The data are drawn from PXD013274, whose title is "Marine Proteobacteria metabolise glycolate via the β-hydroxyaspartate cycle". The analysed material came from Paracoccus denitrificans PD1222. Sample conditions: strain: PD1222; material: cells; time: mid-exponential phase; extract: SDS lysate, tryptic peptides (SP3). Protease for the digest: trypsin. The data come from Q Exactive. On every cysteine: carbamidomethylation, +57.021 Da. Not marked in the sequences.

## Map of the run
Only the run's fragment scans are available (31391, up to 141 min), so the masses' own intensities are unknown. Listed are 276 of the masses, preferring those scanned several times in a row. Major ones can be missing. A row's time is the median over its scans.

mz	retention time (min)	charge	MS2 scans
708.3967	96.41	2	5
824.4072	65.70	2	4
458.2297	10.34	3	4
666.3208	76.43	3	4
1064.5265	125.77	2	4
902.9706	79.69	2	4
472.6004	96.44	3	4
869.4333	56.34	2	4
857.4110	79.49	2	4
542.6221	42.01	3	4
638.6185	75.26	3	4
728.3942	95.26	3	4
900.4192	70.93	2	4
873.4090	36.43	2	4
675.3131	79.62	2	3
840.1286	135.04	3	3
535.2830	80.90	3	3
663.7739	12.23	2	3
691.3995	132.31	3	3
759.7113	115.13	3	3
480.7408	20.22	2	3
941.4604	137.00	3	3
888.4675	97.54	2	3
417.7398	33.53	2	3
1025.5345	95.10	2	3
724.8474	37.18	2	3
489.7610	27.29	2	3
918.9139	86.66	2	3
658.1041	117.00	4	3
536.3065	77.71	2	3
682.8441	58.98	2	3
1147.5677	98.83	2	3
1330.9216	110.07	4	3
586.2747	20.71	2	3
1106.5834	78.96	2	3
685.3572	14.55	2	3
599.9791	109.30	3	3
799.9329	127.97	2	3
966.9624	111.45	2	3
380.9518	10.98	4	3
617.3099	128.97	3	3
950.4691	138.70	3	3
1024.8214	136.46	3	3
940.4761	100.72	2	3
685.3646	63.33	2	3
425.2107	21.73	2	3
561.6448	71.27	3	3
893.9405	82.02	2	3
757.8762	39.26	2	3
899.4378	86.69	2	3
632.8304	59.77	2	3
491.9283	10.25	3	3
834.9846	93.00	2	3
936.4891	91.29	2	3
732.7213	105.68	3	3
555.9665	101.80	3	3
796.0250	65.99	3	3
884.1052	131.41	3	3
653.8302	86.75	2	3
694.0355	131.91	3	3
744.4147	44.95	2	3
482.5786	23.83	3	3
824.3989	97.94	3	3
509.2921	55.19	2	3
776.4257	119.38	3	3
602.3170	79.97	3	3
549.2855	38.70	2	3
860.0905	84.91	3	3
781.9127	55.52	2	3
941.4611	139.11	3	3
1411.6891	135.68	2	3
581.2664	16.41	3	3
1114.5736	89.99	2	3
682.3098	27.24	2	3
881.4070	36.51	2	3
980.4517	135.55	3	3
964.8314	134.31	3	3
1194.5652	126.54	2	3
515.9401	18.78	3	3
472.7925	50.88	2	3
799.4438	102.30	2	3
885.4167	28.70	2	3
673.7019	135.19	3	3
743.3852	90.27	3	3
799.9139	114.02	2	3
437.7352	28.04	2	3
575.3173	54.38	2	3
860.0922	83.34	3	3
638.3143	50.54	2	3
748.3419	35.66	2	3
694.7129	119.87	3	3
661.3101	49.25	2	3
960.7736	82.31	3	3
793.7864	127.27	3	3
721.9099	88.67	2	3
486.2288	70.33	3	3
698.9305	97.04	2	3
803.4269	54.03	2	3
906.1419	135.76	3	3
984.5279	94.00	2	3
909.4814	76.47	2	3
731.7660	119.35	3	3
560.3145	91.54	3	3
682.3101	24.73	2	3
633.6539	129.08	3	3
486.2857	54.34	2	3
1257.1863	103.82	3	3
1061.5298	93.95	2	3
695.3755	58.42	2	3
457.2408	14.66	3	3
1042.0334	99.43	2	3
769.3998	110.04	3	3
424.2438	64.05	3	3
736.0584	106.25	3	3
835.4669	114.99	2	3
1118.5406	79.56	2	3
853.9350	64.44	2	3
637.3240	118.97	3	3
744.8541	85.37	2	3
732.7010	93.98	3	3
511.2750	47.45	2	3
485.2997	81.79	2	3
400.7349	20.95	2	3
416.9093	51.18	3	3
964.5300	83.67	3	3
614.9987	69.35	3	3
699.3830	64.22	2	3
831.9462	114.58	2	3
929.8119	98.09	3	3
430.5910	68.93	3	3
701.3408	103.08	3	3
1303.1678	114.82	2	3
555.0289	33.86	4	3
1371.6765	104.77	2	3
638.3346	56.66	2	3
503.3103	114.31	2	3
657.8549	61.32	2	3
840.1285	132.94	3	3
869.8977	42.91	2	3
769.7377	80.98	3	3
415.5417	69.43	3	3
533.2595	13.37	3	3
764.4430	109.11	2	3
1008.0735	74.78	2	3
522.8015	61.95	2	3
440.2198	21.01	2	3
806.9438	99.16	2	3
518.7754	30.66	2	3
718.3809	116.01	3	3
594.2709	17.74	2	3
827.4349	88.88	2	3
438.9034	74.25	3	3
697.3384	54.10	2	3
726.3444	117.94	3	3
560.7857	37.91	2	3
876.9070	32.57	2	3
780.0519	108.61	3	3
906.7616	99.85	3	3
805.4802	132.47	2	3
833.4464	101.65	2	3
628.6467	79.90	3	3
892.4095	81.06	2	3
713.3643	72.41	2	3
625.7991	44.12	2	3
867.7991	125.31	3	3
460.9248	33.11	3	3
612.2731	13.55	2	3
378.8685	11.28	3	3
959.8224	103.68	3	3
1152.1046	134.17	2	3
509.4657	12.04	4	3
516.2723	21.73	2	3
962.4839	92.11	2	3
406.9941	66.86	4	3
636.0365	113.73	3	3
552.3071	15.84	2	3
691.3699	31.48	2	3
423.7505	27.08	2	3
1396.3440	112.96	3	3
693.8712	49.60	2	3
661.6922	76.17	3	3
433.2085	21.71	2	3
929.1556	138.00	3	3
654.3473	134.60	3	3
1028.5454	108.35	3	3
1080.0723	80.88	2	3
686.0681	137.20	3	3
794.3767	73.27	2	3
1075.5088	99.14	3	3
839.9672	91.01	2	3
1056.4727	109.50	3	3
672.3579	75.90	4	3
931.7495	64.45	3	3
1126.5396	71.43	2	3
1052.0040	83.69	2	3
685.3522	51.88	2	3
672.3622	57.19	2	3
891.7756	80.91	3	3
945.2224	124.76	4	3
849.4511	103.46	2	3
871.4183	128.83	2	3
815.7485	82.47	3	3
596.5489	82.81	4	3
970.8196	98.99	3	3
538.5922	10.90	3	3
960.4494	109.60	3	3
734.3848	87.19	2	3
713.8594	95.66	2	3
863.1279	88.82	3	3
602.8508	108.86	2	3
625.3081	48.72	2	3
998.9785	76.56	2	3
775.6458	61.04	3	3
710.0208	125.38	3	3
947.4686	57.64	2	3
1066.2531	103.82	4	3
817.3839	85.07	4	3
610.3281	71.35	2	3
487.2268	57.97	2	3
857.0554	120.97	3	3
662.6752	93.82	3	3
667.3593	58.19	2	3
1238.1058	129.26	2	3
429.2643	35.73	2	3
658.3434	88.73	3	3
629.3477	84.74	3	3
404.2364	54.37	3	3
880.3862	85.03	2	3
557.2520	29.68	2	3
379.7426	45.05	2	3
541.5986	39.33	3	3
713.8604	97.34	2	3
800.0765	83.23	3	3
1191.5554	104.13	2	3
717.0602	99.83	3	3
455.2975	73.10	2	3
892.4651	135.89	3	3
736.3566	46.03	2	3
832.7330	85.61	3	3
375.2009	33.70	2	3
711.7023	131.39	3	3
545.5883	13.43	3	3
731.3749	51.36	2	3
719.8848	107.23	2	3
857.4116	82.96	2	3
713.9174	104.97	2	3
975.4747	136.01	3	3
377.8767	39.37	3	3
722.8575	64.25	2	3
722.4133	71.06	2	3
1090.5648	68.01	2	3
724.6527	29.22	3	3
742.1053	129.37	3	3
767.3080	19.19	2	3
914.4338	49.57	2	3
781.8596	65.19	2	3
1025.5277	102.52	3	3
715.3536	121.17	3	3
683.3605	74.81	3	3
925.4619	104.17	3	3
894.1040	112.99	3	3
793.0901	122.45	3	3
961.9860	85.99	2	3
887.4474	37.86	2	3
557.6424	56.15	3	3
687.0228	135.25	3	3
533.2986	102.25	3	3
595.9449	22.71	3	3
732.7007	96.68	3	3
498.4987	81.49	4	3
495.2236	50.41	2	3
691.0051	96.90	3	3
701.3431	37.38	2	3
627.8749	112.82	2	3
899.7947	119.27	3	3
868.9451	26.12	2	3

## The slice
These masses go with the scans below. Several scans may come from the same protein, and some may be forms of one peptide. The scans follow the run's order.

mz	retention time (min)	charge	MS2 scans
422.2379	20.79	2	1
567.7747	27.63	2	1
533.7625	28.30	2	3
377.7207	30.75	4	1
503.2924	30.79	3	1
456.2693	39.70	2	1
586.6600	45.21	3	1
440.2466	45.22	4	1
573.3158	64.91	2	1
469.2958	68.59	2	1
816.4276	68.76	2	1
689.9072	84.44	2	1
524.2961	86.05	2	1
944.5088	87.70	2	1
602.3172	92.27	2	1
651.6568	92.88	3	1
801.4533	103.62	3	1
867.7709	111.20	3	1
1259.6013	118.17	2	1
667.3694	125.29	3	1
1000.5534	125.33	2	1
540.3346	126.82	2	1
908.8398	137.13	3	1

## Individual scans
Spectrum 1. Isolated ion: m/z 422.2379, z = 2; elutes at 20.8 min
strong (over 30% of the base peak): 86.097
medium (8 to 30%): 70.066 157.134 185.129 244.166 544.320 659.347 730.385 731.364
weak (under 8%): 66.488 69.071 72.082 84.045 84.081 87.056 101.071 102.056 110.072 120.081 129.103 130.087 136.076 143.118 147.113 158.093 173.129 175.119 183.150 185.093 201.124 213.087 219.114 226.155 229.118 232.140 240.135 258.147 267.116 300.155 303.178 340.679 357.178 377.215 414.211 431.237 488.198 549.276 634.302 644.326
Fragment assignments: 86.097: imm L/I; 157.134: a2; 659.347: y6; 185.129: b2; 730.385: y7; 544.320: y5; 431.237: y4; 300.155: b3; 201.124: int. DL-CO; 303.178: y3; 175.119: y1; 101.071: imm Q; 232.140: y2; 84.045: imm Q-NH3; 229.118: int. DL; 158.093: y1-NH3; 414.211: y4-NH3; 357.178: int. DLQ
First choice: LADLQAGR 0.99
Protein: D-lyxose ketol-isomerase (Pden_4049, A1B9C1)

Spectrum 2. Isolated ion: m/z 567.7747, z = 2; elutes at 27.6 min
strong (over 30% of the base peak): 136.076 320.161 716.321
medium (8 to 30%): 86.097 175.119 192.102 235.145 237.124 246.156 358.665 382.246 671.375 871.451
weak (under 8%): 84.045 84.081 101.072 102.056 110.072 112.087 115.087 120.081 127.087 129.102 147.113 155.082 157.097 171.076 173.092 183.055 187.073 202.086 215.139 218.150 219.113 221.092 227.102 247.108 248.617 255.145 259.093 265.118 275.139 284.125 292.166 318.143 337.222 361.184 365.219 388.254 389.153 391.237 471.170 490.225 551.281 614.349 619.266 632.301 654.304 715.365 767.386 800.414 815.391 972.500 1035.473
Fragment assignments: 136.076: imm Y; 716.321: y6; 320.161: b3; 246.156: y2; 358.665: y6^2; 175.119: y1; 129.102: a2; 815.391: y7; 157.097: b2; 102.056: imm E; 490.225: y4; 1035.473: y9; 221.092: int. GY; 259.093: int. EE; 187.073: int. DA; 227.102: int. PE; 292.166: a3; 84.045: imm E-H2O; 471.170: int. PEED; 112.087: imm R-NH3; 361.184: y3; 619.266: y5
First choice: VGYVPEEDAR 0.99
Protein: DNA (cytosine-5-)-methyltransferase (Pden_2061, A1B3Q9)
Probable co-eluting peptide: YTAEGPEGLAK/2 at m/z 568.28, with 147.113: y1; 218.150: y2; 265.118: b2; 388.254: y4; 614.349: y6; 671.375: y7; 800.414: y8; 871.451: y9; 972.500: y10

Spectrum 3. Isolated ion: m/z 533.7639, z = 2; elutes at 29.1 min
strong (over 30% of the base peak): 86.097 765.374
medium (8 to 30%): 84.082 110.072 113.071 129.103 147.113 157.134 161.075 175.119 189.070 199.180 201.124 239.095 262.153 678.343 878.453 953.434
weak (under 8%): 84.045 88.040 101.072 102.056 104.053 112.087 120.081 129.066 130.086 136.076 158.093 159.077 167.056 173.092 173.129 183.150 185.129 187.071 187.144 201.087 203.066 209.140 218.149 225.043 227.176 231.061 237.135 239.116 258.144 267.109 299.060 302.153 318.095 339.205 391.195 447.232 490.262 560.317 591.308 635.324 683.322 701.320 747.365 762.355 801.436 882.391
Fragment assignments: 86.097: imm L/I; 765.374: y7; 189.070: b2; 161.075: a2; 678.343: y6; 175.119: y1; 878.453: y8; 262.153: y2; 201.124: int. LS; 84.045: imm E-H2O; 591.308: y5; 102.056: imm E; 391.195: y3; 104.053: imm M; 173.129: int. LS-CO; 302.153: b3; 490.262: y4; 112.087: imm R-NH3; 158.093: y1-NH3; 747.365: y7-H2O
First choice: GMLSSTVESR 0.99
Protein: DNA (cytosine-5-)-methyltransferase (Pden_2061, A1B3Q9)

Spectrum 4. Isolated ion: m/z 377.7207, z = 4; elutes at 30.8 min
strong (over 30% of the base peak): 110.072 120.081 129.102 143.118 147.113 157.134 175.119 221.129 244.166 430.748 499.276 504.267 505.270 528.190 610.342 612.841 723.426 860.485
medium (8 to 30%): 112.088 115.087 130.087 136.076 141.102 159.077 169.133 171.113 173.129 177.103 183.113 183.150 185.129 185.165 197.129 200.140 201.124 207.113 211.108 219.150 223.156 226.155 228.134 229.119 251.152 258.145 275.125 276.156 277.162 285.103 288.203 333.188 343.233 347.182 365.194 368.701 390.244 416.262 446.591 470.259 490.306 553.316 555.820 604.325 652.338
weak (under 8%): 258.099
Fragment assignments: 110.072: imm H; 610.342: y5; 143.118: a2; 499.276: y8^2; 723.426: y6; 175.119: y1; 612.841: y10^2; 860.485: y7; 430.748: y7^2; 171.113: b2; 416.262: y3; 333.188: y8^3; 555.820: y9^2; 277.162: y4^2; 446.591: y11^3; 365.194: int. NIH; 553.316: y4; 604.325: y10-NH3^2; 288.203: y2; 112.088: imm R-NH3
First choice: VALNIHHLGHQIR 0.99
Protein: Nucleotidyl transferase (Pden_2796, A1B5T6)

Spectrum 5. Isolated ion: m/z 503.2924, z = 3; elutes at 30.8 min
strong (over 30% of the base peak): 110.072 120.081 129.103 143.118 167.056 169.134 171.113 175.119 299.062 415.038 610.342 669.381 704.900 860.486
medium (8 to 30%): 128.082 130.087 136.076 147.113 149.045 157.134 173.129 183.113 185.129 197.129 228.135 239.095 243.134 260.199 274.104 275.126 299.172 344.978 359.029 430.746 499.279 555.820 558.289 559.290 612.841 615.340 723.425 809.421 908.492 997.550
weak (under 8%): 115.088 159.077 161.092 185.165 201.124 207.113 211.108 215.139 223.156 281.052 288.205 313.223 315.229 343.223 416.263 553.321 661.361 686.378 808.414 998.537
Same neutral mass as scan 4, at another charge and at about the same time. Shared peaks include that scan's y4, y5, y6, y7, y7^2, y8^2, y9^2 and y10^2.
Fragment assignments: 143.118: a2; 110.072: imm H; 171.113: b2; 860.486: y7; 610.342: y5; 669.381: y11^2; 175.119: y1; 704.900: y12^2; 723.425: y6; 499.279: y8^2; 612.841: y10^2; 228.135: int. LN; 157.134: int. AL-CO; 997.550: y8; 185.129: int. AL; 430.746: y7^2; 299.172: int. ALN; 275.126: int. HH; 555.820: y9^2; 288.205: y2; 553.321: y4; 416.263: y3
First choice: VALNIHHLGHQIR 0.99
Protein: Nucleotidyl transferase (Pden_2796, A1B5T6)

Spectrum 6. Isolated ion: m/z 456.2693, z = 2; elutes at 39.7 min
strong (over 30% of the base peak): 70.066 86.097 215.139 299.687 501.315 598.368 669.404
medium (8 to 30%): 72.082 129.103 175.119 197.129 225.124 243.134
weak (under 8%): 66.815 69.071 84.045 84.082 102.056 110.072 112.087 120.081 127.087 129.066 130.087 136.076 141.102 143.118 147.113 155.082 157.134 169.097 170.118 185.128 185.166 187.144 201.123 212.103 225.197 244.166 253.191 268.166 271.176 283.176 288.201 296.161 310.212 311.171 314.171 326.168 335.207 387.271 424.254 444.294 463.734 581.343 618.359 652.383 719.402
Fragment assignments: 299.687: y6^2; 215.139: a2; 598.368: y6; 86.097: imm L/I; 70.066: imm P; 501.315: y5; 669.404: y7; 243.134: b2; 175.119: y1; 72.082: imm V; 225.124: b2-H2O; 444.294: y4; 141.102: int. AP-CO; 102.056: a1; 335.207: y7^2; 296.161: b3-H2O; 155.082: int. PG; 169.097: int. AP; 311.171: int. PGGV; 288.201: y2; 581.343: y6-NH3; 84.045: imm E-H2O; 314.171: b3; 212.103: int. PGG; 112.087: imm R-NH3; 387.271: y3; 185.128: int. IA; 127.087: int. PG-CO; 424.254: int. PGGVL; 652.383: y7-NH3; 271.176: y2-NH3; 157.134: int. IA-CO
First choice: EIAPGGVLR 0.99
Protein: D-lyxose ketol-isomerase (Pden_4049, A1B9C1)

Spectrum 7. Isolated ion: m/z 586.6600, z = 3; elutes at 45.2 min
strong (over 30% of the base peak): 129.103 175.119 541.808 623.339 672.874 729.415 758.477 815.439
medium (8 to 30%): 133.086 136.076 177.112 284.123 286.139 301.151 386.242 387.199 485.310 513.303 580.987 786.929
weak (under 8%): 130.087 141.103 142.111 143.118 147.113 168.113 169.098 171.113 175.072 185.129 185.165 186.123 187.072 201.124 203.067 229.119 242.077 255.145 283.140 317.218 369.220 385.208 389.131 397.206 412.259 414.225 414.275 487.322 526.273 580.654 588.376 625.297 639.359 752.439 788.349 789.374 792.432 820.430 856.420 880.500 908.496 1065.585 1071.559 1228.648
Fragment assignments: 623.339: y11^2; 815.439: y15^2; 672.874: y12^2; 175.119: y1; 729.415: y13^2; 541.808: y10^2; 301.151: b3; 786.929: y14^2; 485.310: a5; 513.303: b5; 136.076: imm Y; 387.199: y3; 286.139: int. GDL; 284.123: b3-NH3; 580.987: precursor-NH3^3; 186.123: b2; 283.140: b3-H2O; 792.432: b15^2; 639.359: y5-NH3; 169.098: b2-NH3; 526.273: y4-NH3; 397.206: b4-NH3; 229.119: int. DL; 1065.585: y10-NH3; 752.439: y6-NH3; 880.500: y7-NH3; 1228.648: y11-NH3; 385.208: int. GDLV; 201.124: int. DL-CO; 580.654: precursor-H2O^3; 168.113: b2-H2O
First choice: KGDLVYGGAQIIRPDR 0.99
Protein: Nucleotidyl transferase (Pden_2796, A1B5T6)

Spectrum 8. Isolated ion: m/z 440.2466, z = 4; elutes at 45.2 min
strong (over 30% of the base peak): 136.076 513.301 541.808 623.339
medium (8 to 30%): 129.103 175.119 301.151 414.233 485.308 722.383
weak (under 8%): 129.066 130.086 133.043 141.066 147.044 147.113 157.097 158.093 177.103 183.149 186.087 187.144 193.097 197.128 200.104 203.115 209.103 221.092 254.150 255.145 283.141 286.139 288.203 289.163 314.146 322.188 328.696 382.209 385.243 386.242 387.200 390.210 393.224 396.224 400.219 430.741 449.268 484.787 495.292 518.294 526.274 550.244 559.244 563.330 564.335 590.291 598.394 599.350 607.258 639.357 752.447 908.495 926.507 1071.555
The same neutral mass as scan 7, in a different charge state and at about the same time. Shared peaks include scan 7's b3, b5, y1, y3, y10^2 and y11^2.
Fragment assignments: 136.076: imm Y; 541.808: y10^2; 513.301: b5; 623.339: y11^2; 175.119: y1; 414.233: b4; 485.308: a5; 301.151: b3; 387.200: y3; 283.141: b3-H2O; 386.242: a4; 449.268: y7^2; 484.787: y8^2; 639.357: y5-NH3; 752.447: y6-NH3; 186.087: int. GGA; 221.092: int. YG; 200.104: int. AQ; 526.274: y4-NH3; 286.139: int. GDL; 495.292: b5-H2O; 396.224: b4-H2O; 314.146: int. GGAQ; 328.696: y5^2; 129.066: int. GA; 158.093: y1-NH3; 193.097: int. YG-CO
First choice: KGDLVYGGAQIIRPDR 0.99
Protein: Nucleotidyl transferase (Pden_2796, A1B5T6)

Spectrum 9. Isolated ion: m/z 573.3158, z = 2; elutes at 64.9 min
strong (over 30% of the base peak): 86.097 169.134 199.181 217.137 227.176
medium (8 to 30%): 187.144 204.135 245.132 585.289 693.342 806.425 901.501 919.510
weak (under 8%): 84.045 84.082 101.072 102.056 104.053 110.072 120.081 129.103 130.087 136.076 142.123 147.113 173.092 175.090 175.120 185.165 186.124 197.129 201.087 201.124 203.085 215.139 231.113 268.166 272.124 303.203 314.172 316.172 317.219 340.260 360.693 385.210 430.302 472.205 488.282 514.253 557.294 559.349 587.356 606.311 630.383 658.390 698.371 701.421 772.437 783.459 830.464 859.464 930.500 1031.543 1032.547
Fragment assignments: 86.097: imm L/I; 217.137: a2; 901.501: y9; 245.132: b2; 204.135: y2; 1032.547: y10; 104.053: imm M; 701.421: y7; 830.464: y8; 129.103: y1-H2O; 201.087: int. AE; 317.219: y3; 272.124: int. AEA; 430.302: y4; 84.082: imm K-NH3; 203.085: int. MA; 385.210: int. AAEL; 173.092: int. AE-CO; 630.383: y6; 175.090: int. MA-CO; 147.113: y1; 316.172: b3; 314.172: int. AEL; 559.349: y5; 186.124: y2-H2O; 130.087: y1-NH3; 84.045: imm E-H2O; 102.056: imm E
First choice: IMAEAAELIGK 0.99
Protein: D-lyxose ketol-isomerase (Pden_4049, A1B9C1)
Probable co-eluting peptide: LLLISSSEVGK/2 at m/z 573.34, with 227.176: b2; 303.203: y3; 340.260: b3; 606.311: y6; 693.342: y7; 806.425: y8; 919.510: y9

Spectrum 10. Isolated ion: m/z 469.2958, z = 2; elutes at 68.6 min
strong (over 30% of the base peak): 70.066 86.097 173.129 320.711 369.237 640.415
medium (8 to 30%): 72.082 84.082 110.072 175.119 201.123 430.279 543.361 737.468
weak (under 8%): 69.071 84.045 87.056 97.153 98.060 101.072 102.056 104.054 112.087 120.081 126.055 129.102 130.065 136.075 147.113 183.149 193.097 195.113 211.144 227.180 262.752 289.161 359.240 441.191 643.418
Fragment assignments: 369.237: y7^2; 70.066: imm P; 173.129: a2; 86.097: imm L/I; 640.415: y6; 320.711: y6^2; 737.468: y7; 430.279: y4; 201.123: b2; 175.119: y1; 543.361: y5; 183.149: int. IP-CO; 211.144: int. IP; 112.087: imm R-NH3; 359.240: y3; 195.113: int. PP
First choice: SIPPLAALR 0.99
Protein: Transcriptional regulator, LysR family (Pden_0304, A1AYS4)

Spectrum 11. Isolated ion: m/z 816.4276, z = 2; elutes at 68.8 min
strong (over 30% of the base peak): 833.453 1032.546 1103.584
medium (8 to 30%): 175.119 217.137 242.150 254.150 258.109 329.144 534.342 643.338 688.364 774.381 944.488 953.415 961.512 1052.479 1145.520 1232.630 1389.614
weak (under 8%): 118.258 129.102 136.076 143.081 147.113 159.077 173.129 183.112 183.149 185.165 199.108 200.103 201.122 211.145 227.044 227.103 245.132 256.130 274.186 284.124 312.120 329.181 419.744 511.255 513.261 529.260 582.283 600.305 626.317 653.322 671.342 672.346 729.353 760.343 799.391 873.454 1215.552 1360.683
Fragment assignments: 833.453: y7; 1032.546: y9; 1103.584: y10; 1232.630: y11; 961.512: y8; 643.338: a7; 175.119: y1; 242.150: int. LQ; 534.342: y4; 254.150: b3-H2O; 258.109: int. QE; 944.488: y8-NH3; 329.144: int. QEA; 529.260: b5; 600.305: b6; 671.342: b7; 329.181: int. SLQ; 582.283: b6-H2O; 511.255: b5-H2O; 1360.683: y12; 653.322: b7-H2O; 159.077: b2; 200.103: int. AQ; 201.122: int. SL; 799.391: b8; 274.186: y2; 173.129: int. SL-CO; 183.112: int. SL-H2O; 143.081: int. AA
First choice: ASLQEAAQPSDFIVR 0.90
Protein: DNA (cytosine-5-)-methyltransferase (Pden_2061, A1B3Q9)
Probable co-eluting peptide: MISSYVGENAEFMR/2 at m/z 817.37, with 245.132: b2; 953.415: y8; 1052.479: b10; 1215.552: y10; 1389.614: y12

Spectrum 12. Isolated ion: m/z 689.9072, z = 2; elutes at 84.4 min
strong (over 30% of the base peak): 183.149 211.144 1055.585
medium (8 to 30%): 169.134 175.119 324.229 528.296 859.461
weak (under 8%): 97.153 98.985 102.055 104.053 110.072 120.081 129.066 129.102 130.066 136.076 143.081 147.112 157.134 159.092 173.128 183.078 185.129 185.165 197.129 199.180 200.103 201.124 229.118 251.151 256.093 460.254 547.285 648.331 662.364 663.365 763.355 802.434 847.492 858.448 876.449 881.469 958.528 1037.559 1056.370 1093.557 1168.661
Fragment assignments: 211.144: b2; 1055.585: y10; 183.149: a2; 175.119: y1; 324.229: b3; 859.461: y8; 528.296: y10^2; 169.134: int. PV-CO; 197.129: int. PV; 958.528: y9; 201.124: int. LD-CO; 1168.661: y11; 229.118: int. LD
First choice: PLIPVGGQTLLDR 0.99
Protein: Nucleotidyl transferase (Pden_2796, A1B5T6)

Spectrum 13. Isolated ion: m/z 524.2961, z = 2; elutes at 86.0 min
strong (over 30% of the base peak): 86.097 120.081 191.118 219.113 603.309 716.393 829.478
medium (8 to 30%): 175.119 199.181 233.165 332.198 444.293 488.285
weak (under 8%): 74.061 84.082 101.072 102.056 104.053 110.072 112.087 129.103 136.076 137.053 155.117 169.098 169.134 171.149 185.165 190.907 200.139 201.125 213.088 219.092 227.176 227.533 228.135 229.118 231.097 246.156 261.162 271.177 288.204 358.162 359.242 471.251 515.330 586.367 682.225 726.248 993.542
Fragment assignments: 86.097: imm L/I; 120.081: imm F; 191.118: a2; 219.113: b2; 716.393: y6; 603.309: y5; 829.478: y7; 175.119: y1; 199.181: int. LL-CO; 488.285: y4; 233.165: int. FL-CO; 332.198: b3; 359.242: y3; 358.162: int. LDE; 246.156: y2; 201.125: int. LD-CO; 261.162: int. FL; 227.176: int. LL; 102.056: imm E; 229.118: int. LD; 112.087: imm R-NH3
First choice: AFLLDEIAR 0.99
Protein: Transcriptional regulator, LysR family (Pden_0304, A1AYS4)

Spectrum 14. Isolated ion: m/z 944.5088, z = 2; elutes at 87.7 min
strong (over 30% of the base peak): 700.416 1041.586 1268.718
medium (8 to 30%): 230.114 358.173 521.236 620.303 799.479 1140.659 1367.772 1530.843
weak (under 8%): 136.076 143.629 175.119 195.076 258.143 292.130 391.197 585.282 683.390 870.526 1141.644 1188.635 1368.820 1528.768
Fragment assignments: 700.416: y6; 1041.586: y10; 1268.718: y12; 230.114: b2; 358.173: b3; 1367.772: y13; 1140.659: y11; 799.479: y7; 521.236: b4; 620.303: b5; 1530.843: y14; 175.119: y1; 292.130: int. QY; 683.390: y6-NH3; 391.197: int. QYV; 870.526: y8; 136.076: imm Y
First choice: TQQYVQVGNAVPPFLAR 0.99
Protein: DNA (cytosine-5-)-methyltransferase (Pden_2061, A1B3Q9)

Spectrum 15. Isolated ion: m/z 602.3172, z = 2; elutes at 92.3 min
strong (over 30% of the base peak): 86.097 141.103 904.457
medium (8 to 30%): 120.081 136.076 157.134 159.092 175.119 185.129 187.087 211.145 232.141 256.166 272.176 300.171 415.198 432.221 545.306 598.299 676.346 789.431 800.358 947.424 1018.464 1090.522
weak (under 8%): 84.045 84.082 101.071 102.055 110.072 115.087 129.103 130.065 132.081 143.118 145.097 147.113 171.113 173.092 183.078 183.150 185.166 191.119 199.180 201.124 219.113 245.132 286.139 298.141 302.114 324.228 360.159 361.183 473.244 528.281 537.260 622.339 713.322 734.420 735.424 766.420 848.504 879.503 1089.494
Fragment assignments: 86.097: imm L/I; 904.457: y8; 676.346: y6; 415.198: b3; 545.306: y5; 272.176: a2; 789.431: y7; 175.119: y1; 432.221: y4; 300.171: b2; 232.141: y2; 159.092: imm W; 302.114: int. WD; 361.183: y3; 528.281: b4; 102.055: imm E; 84.045: imm E-H2O; 245.132: int. LM; 537.260: y9-NH3^2; 360.159: int. DLM; 473.244: int. DLMI
First choice: LWDLMIAEGR 0.90
Protein: Nucleotidyl transferase (Pden_2796, A1B5T6)
Probable co-eluting peptide: IAAFSDFFER/2 at m/z 601.80, with 185.129: b2; 256.166: b3; 598.299: y4; 713.322: y5; 800.358: y6; 947.424: y7; 1018.464: y8

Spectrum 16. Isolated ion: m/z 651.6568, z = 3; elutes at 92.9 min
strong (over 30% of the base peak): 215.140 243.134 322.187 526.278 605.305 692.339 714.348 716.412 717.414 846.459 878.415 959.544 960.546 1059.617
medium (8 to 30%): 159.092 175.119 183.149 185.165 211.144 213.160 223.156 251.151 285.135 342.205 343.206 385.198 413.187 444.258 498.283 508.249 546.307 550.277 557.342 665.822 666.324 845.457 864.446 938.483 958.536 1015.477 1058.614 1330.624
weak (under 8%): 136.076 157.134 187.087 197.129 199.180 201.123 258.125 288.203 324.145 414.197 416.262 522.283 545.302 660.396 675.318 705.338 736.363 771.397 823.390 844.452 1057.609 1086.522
Fragment assignments: 714.348: y12^2; 878.415: y7; 692.339: y6; 526.278: b5; 605.305: y5; 322.187: y2; 498.283: a5; 413.187: b4; 385.198: a4; 175.119: y1; 938.483: b9; 159.092: imm W; 666.324: y11^2 iso1; 665.822: y11^2; 1015.477: y8; 550.277: int. PPFAH; 508.249: y4; 1330.624: y11; 258.125: b3-H2O; 1086.522: y9; 705.338: y12-H2O^2; 675.318: y6-NH3
First choice: AGFHLPPFAHWSPGEFR 0.99
Protein: D-lyxose ketol-isomerase (Pden_4049, A1B9C1)

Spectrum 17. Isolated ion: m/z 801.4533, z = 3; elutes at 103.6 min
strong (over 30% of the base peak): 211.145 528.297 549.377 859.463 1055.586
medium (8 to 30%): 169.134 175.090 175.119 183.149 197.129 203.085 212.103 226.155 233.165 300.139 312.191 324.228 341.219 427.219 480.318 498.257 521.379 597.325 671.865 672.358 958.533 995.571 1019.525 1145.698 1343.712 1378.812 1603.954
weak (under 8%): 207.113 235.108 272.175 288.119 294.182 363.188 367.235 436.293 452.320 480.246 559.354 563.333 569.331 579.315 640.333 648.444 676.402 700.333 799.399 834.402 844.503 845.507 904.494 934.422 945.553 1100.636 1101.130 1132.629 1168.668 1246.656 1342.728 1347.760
Compared with scan 12, the neutral mass is about 1023.54 Da heavier. The peaks in common include scan 12's y1, y8, y9, y10, y10^2 and y11. Moved by the same mass: scan 12's b3 to 1347.760 (b13 here).
Fragment assignments: 1055.586: y10; 859.463: y8; 528.297: y10^2; 549.377: int. PKPLI; 597.325: int. PLTDAV; 175.119: y1; 498.257: int. PLTDA; 1378.812: y13; 427.219: int. PLTD; 958.533: y9; 175.090: a2; 1603.954: y15; 312.191: int. PLT; 203.085: b2; 995.571: y19^2; 300.139: b3; 324.228: int. PLI; 799.399: b8; 1101.130: y21^2 iso1; 452.320: int. KPLI; 294.182: int. PLT-H2O; 288.119: int. TDA; 436.293: int. PKPL; 700.333: b7; 367.235: int. IPVG; 1347.760: b13; 1168.668: y11; 1100.636: y21^2
First choice: MAPLTDAVPKPLIPVGGQTLLDR 0.99
Protein: Nucleotidyl transferase (Pden_2796, A1B5T6)

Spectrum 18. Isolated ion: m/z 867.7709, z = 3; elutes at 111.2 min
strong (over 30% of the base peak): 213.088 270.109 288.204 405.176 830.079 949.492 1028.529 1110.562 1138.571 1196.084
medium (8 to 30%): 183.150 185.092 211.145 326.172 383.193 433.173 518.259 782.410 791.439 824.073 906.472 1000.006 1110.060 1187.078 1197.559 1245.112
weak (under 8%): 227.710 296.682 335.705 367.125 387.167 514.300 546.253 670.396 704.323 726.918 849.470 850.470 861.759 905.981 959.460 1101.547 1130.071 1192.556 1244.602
Fragment assignments: 1028.529: y17^2; 1196.084: y20^2; 1138.571: y19^2; 830.079: y21^3; 213.088: int. PD; 288.204: y2; 949.492: y15^2; 270.109: int. PDG; 1110.562: y18^2 iso1; 183.150: a2; 518.259: a5; 383.193: b4; 791.439: y12^2; 433.173: int. PDGY; 326.172: b3; 1110.060: y18^2; 1245.112: y21^2 iso1; 185.092: int. PD-CO; 211.145: b2; 782.410: y6-NH3; 1187.078: y20-H2O^2; 905.981: y14^2; 514.300: y4; 670.396: y5; 546.253: b5; 335.705: y5^2; 726.918: y11^2; 1244.602: y21^2; 1101.547: y18-NH3^2; 861.759: precursor-H2O^3; 704.323: b7
First choice: LPDGYGTSNDELLQWIERPELR 0.99
Protein: DNA (cytosine-5-)-methyltransferase (Pden_2061, A1B3Q9)

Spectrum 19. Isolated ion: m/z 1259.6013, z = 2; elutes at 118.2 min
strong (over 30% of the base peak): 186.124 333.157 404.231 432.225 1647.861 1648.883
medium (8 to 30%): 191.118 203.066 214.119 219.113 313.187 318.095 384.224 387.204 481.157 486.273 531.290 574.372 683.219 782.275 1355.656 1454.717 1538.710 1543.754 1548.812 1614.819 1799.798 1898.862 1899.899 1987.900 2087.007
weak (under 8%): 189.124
Fragment assignments: 333.157: b3; 404.231: a4; 432.225: b4; 1647.861: b15; 186.124: int. NV-CO; 481.157: int. SDYD; 1548.812: b14; 1543.754: y14; 2087.007: y19; 219.113: b2; 531.290: b5; 214.119: int. NV; 1987.900: y18; 318.095: int. DSD; 574.372: int. PLHLL; 1614.819: y15; 203.066: int. SD; 191.118: a2; 384.224: int. ANVV; 313.187: int. NVV; 189.124: y2
First choice: FANVVEDEAPLHLLVSDYDSDVA 0.90
Protein: D-lyxose ketol-isomerase (Pden_4049, A1B9C1)

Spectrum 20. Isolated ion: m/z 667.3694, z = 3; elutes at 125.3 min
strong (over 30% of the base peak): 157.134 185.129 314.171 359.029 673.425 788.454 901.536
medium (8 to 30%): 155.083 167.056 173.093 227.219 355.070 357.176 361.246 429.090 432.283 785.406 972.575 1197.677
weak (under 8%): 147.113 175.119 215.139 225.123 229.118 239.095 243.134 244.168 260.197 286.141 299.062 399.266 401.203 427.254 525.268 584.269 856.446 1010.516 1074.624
Fragment assignments: 157.134: a2; 788.454: y8; 185.129: b2; 901.536: y9; 673.425: y7; 314.171: b3; 432.283: y4; 361.246: y3; 972.575: y10; 155.083: int. AT-H2O; 785.406: b8; 173.093: int. AT; 1197.677: y13-H2O; 357.176: int. AIDG; 243.134: int. LE; 147.113: y1; 260.197: y2; 401.203: int. ELGT; 1010.516: b11-H2O; 427.254: b4; 856.446: b9; 229.118: int. ID; 286.141: int. IDG; 225.123: int. LE-H2O; 215.139: int. TL
First choice: ALELGTEAAATAIDGAIATLK 0.99
Protein: DNA (cytosine-5-)-methyltransferase (Pden_2061, A1B3Q9)

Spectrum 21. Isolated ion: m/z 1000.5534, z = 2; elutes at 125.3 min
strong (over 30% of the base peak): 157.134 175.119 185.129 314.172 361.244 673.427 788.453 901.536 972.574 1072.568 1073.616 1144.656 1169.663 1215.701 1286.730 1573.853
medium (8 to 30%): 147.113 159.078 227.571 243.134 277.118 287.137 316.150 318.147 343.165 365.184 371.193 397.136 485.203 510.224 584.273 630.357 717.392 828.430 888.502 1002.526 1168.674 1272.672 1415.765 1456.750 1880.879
The same neutral mass as scan 20, in a different charge state and at about the same time. Shared peaks include scan 20's b2, b3, y1, y3, y7, y8, y9 and y10.
Fragment assignments: 1073.616: y11; 314.172: b3; 1144.656: y12; 185.129: b2; 1215.701: y13; 1286.730: y14; 157.134: a2; 972.574: y10; 788.453: y8; 673.427: y7; 1573.853: y17; 361.244: y3; 901.536: y9; 243.134: int. LE; 147.113: y1; 1415.765: y15; 343.165: int. EAAA; 159.078: int. GT
First choice: ALELGTEAAATAIDGAIATLK 0.99
Protein: DNA (cytosine-5-)-methyltransferase (Pden_2061, A1B3Q9)

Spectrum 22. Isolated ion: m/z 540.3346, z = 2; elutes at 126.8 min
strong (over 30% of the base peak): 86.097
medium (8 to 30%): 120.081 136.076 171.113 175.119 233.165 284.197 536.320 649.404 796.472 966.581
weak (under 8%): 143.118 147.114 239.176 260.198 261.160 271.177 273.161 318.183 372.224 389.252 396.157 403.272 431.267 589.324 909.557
Fragment assignments: 86.097: imm L/I; 796.472: y6; 649.404: y5; 536.320: y4; 120.081: imm F; 966.581: y8; 171.113: b2; 284.197: b3; 233.165: int. LF-CO; 175.119: y1; 261.160: int. LF; 318.183: int. GLF; 389.252: y3; 143.118: a2; 403.272: a4; 909.557: y7; 431.267: b4; 271.177: y2-NH3; 372.224: y3-NH3
First choice: LGLFLFTLR 0.99
Protein: D-lyxose ketol-isomerase (Pden_4049, A1B9C1)

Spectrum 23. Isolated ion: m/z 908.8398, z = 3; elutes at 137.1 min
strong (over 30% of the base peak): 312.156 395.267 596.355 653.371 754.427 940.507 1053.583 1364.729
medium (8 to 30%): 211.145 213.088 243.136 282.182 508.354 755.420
Fragment assignments: 940.507: y8; 653.371: y6; 754.427: y7; 1364.729: y12; 1053.583: y9; 596.355: y5; 395.267: b4; 312.156: int. PDV; 282.182: b3; 508.354: b5; 213.088: int. PD; 211.145: int. LP
First choice: ALPLLGPGPVVTMNPDVIWTGPNPIR 0.90
Protein: Nucleotidyl transferase (Pden_2796, A1B5T6)

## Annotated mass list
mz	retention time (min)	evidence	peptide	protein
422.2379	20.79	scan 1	LADLQAGR	D-lyxose ketol-isomerase (A1B9C1)
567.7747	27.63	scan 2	VGYVPEEDAR	DNA (cytosine-5-)-methyltransferase (A1B3Q9)
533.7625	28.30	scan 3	GMLSSTVESR	DNA (cytosine-5-)-methyltransferase (A1B3Q9)
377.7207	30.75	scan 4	VALNIHHLGHQIR	Nucleotidyl transferase (A1B5T6)
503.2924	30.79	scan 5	VALNIHHLGHQIR	Nucleotidyl transferase (A1B5T6)
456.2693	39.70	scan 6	EIAPGGVLR	D-lyxose ketol-isomerase (A1B9C1)
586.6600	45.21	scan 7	KGDLVYGGAQIIRPDR	Nucleotidyl transferase (A1B5T6)
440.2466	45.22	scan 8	KGDLVYGGAQIIRPDR	Nucleotidyl transferase (A1B5T6)
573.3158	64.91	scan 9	IMAEAAELIGK	D-lyxose ketol-isomerase (A1B9C1)
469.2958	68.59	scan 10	SIPPLAALR	Transcriptional regulator, LysR family (A1AYS4)
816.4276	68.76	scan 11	ASLQEAAQPSDFIVR	DNA (cytosine-5-)-methyltransferase (A1B3Q9)
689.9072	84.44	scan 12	PLIPVGGQTLLDR	Nucleotidyl transferase (A1B5T6)
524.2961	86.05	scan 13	AFLLDEIAR	Transcriptional regulator, LysR family (A1AYS4)
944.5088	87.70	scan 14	TQQYVQVGNAVPPFLAR	DNA (cytosine-5-)-methyltransferase (A1B3Q9)
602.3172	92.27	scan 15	LWDLMIAEGR	Nucleotidyl transferase (A1B5T6)
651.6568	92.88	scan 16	AGFHLPPFAHWSPGEFR	D-lyxose ketol-isomerase (A1B9C1)
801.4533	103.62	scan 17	MAPLTDAVPKPLIPVGGQTLLDR	Nucleotidyl transferase (A1B5T6)
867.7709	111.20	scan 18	LPDGYGTSNDELLQWIERPELR	DNA (cytosine-5-)-methyltransferase (A1B3Q9)
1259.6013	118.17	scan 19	FANVVEDEAPLHLLVSDYDSDVA	D-lyxose ketol-isomerase (A1B9C1)
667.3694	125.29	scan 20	ALELGTEAAATAIDGAIATLK	DNA (cytosine-5-)-methyltransferase (A1B3Q9)
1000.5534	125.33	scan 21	ALELGTEAAATAIDGAIATLK	DNA (cytosine-5-)-methyltransferase (A1B3Q9)
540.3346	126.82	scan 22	LGLFLFTLR	D-lyxose ketol-isomerase (A1B9C1)
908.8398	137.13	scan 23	ALPLLGPGPVVTMNPDVIWTGPNPIR	Nucleotidyl transferase (A1B5T6)

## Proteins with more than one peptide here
- Scans 1, 6, 9, 16, 19 and 22: 6 peptides of D-lyxose ketol-isomerase (Pden_4049, A1B9C1). These scans cover residues 9-36, 63-71, 75-82, 148-156 and 204-226 of its 226 residues.
- Scans 2, 3, 11, 14, 18, 20 and 21: 6 peptides of DNA (cytosine-5-)-methyltransferase (Pden_2061, A1B3Q9). These scans cover residues 98-118, 147-156, 182-191, 224-238, 349-370 and 483-499 of its 511 residues.
- Scans 4, 5, 7, 8, 12, 15, 17 and 23: 6 peptides of Nucleotidyl transferase (Pden_2796, A1B5T6). These scans cover residues 16-38, 51-63, 90-115, 157-172 and 186-195 of its 223 residues.
- Scans 10 and 13: 2 peptides of Transcriptional regulator, LysR family (Pden_0304, A1AYS4). These scans cover residues 2-10 and 283-291 of its 294 residues.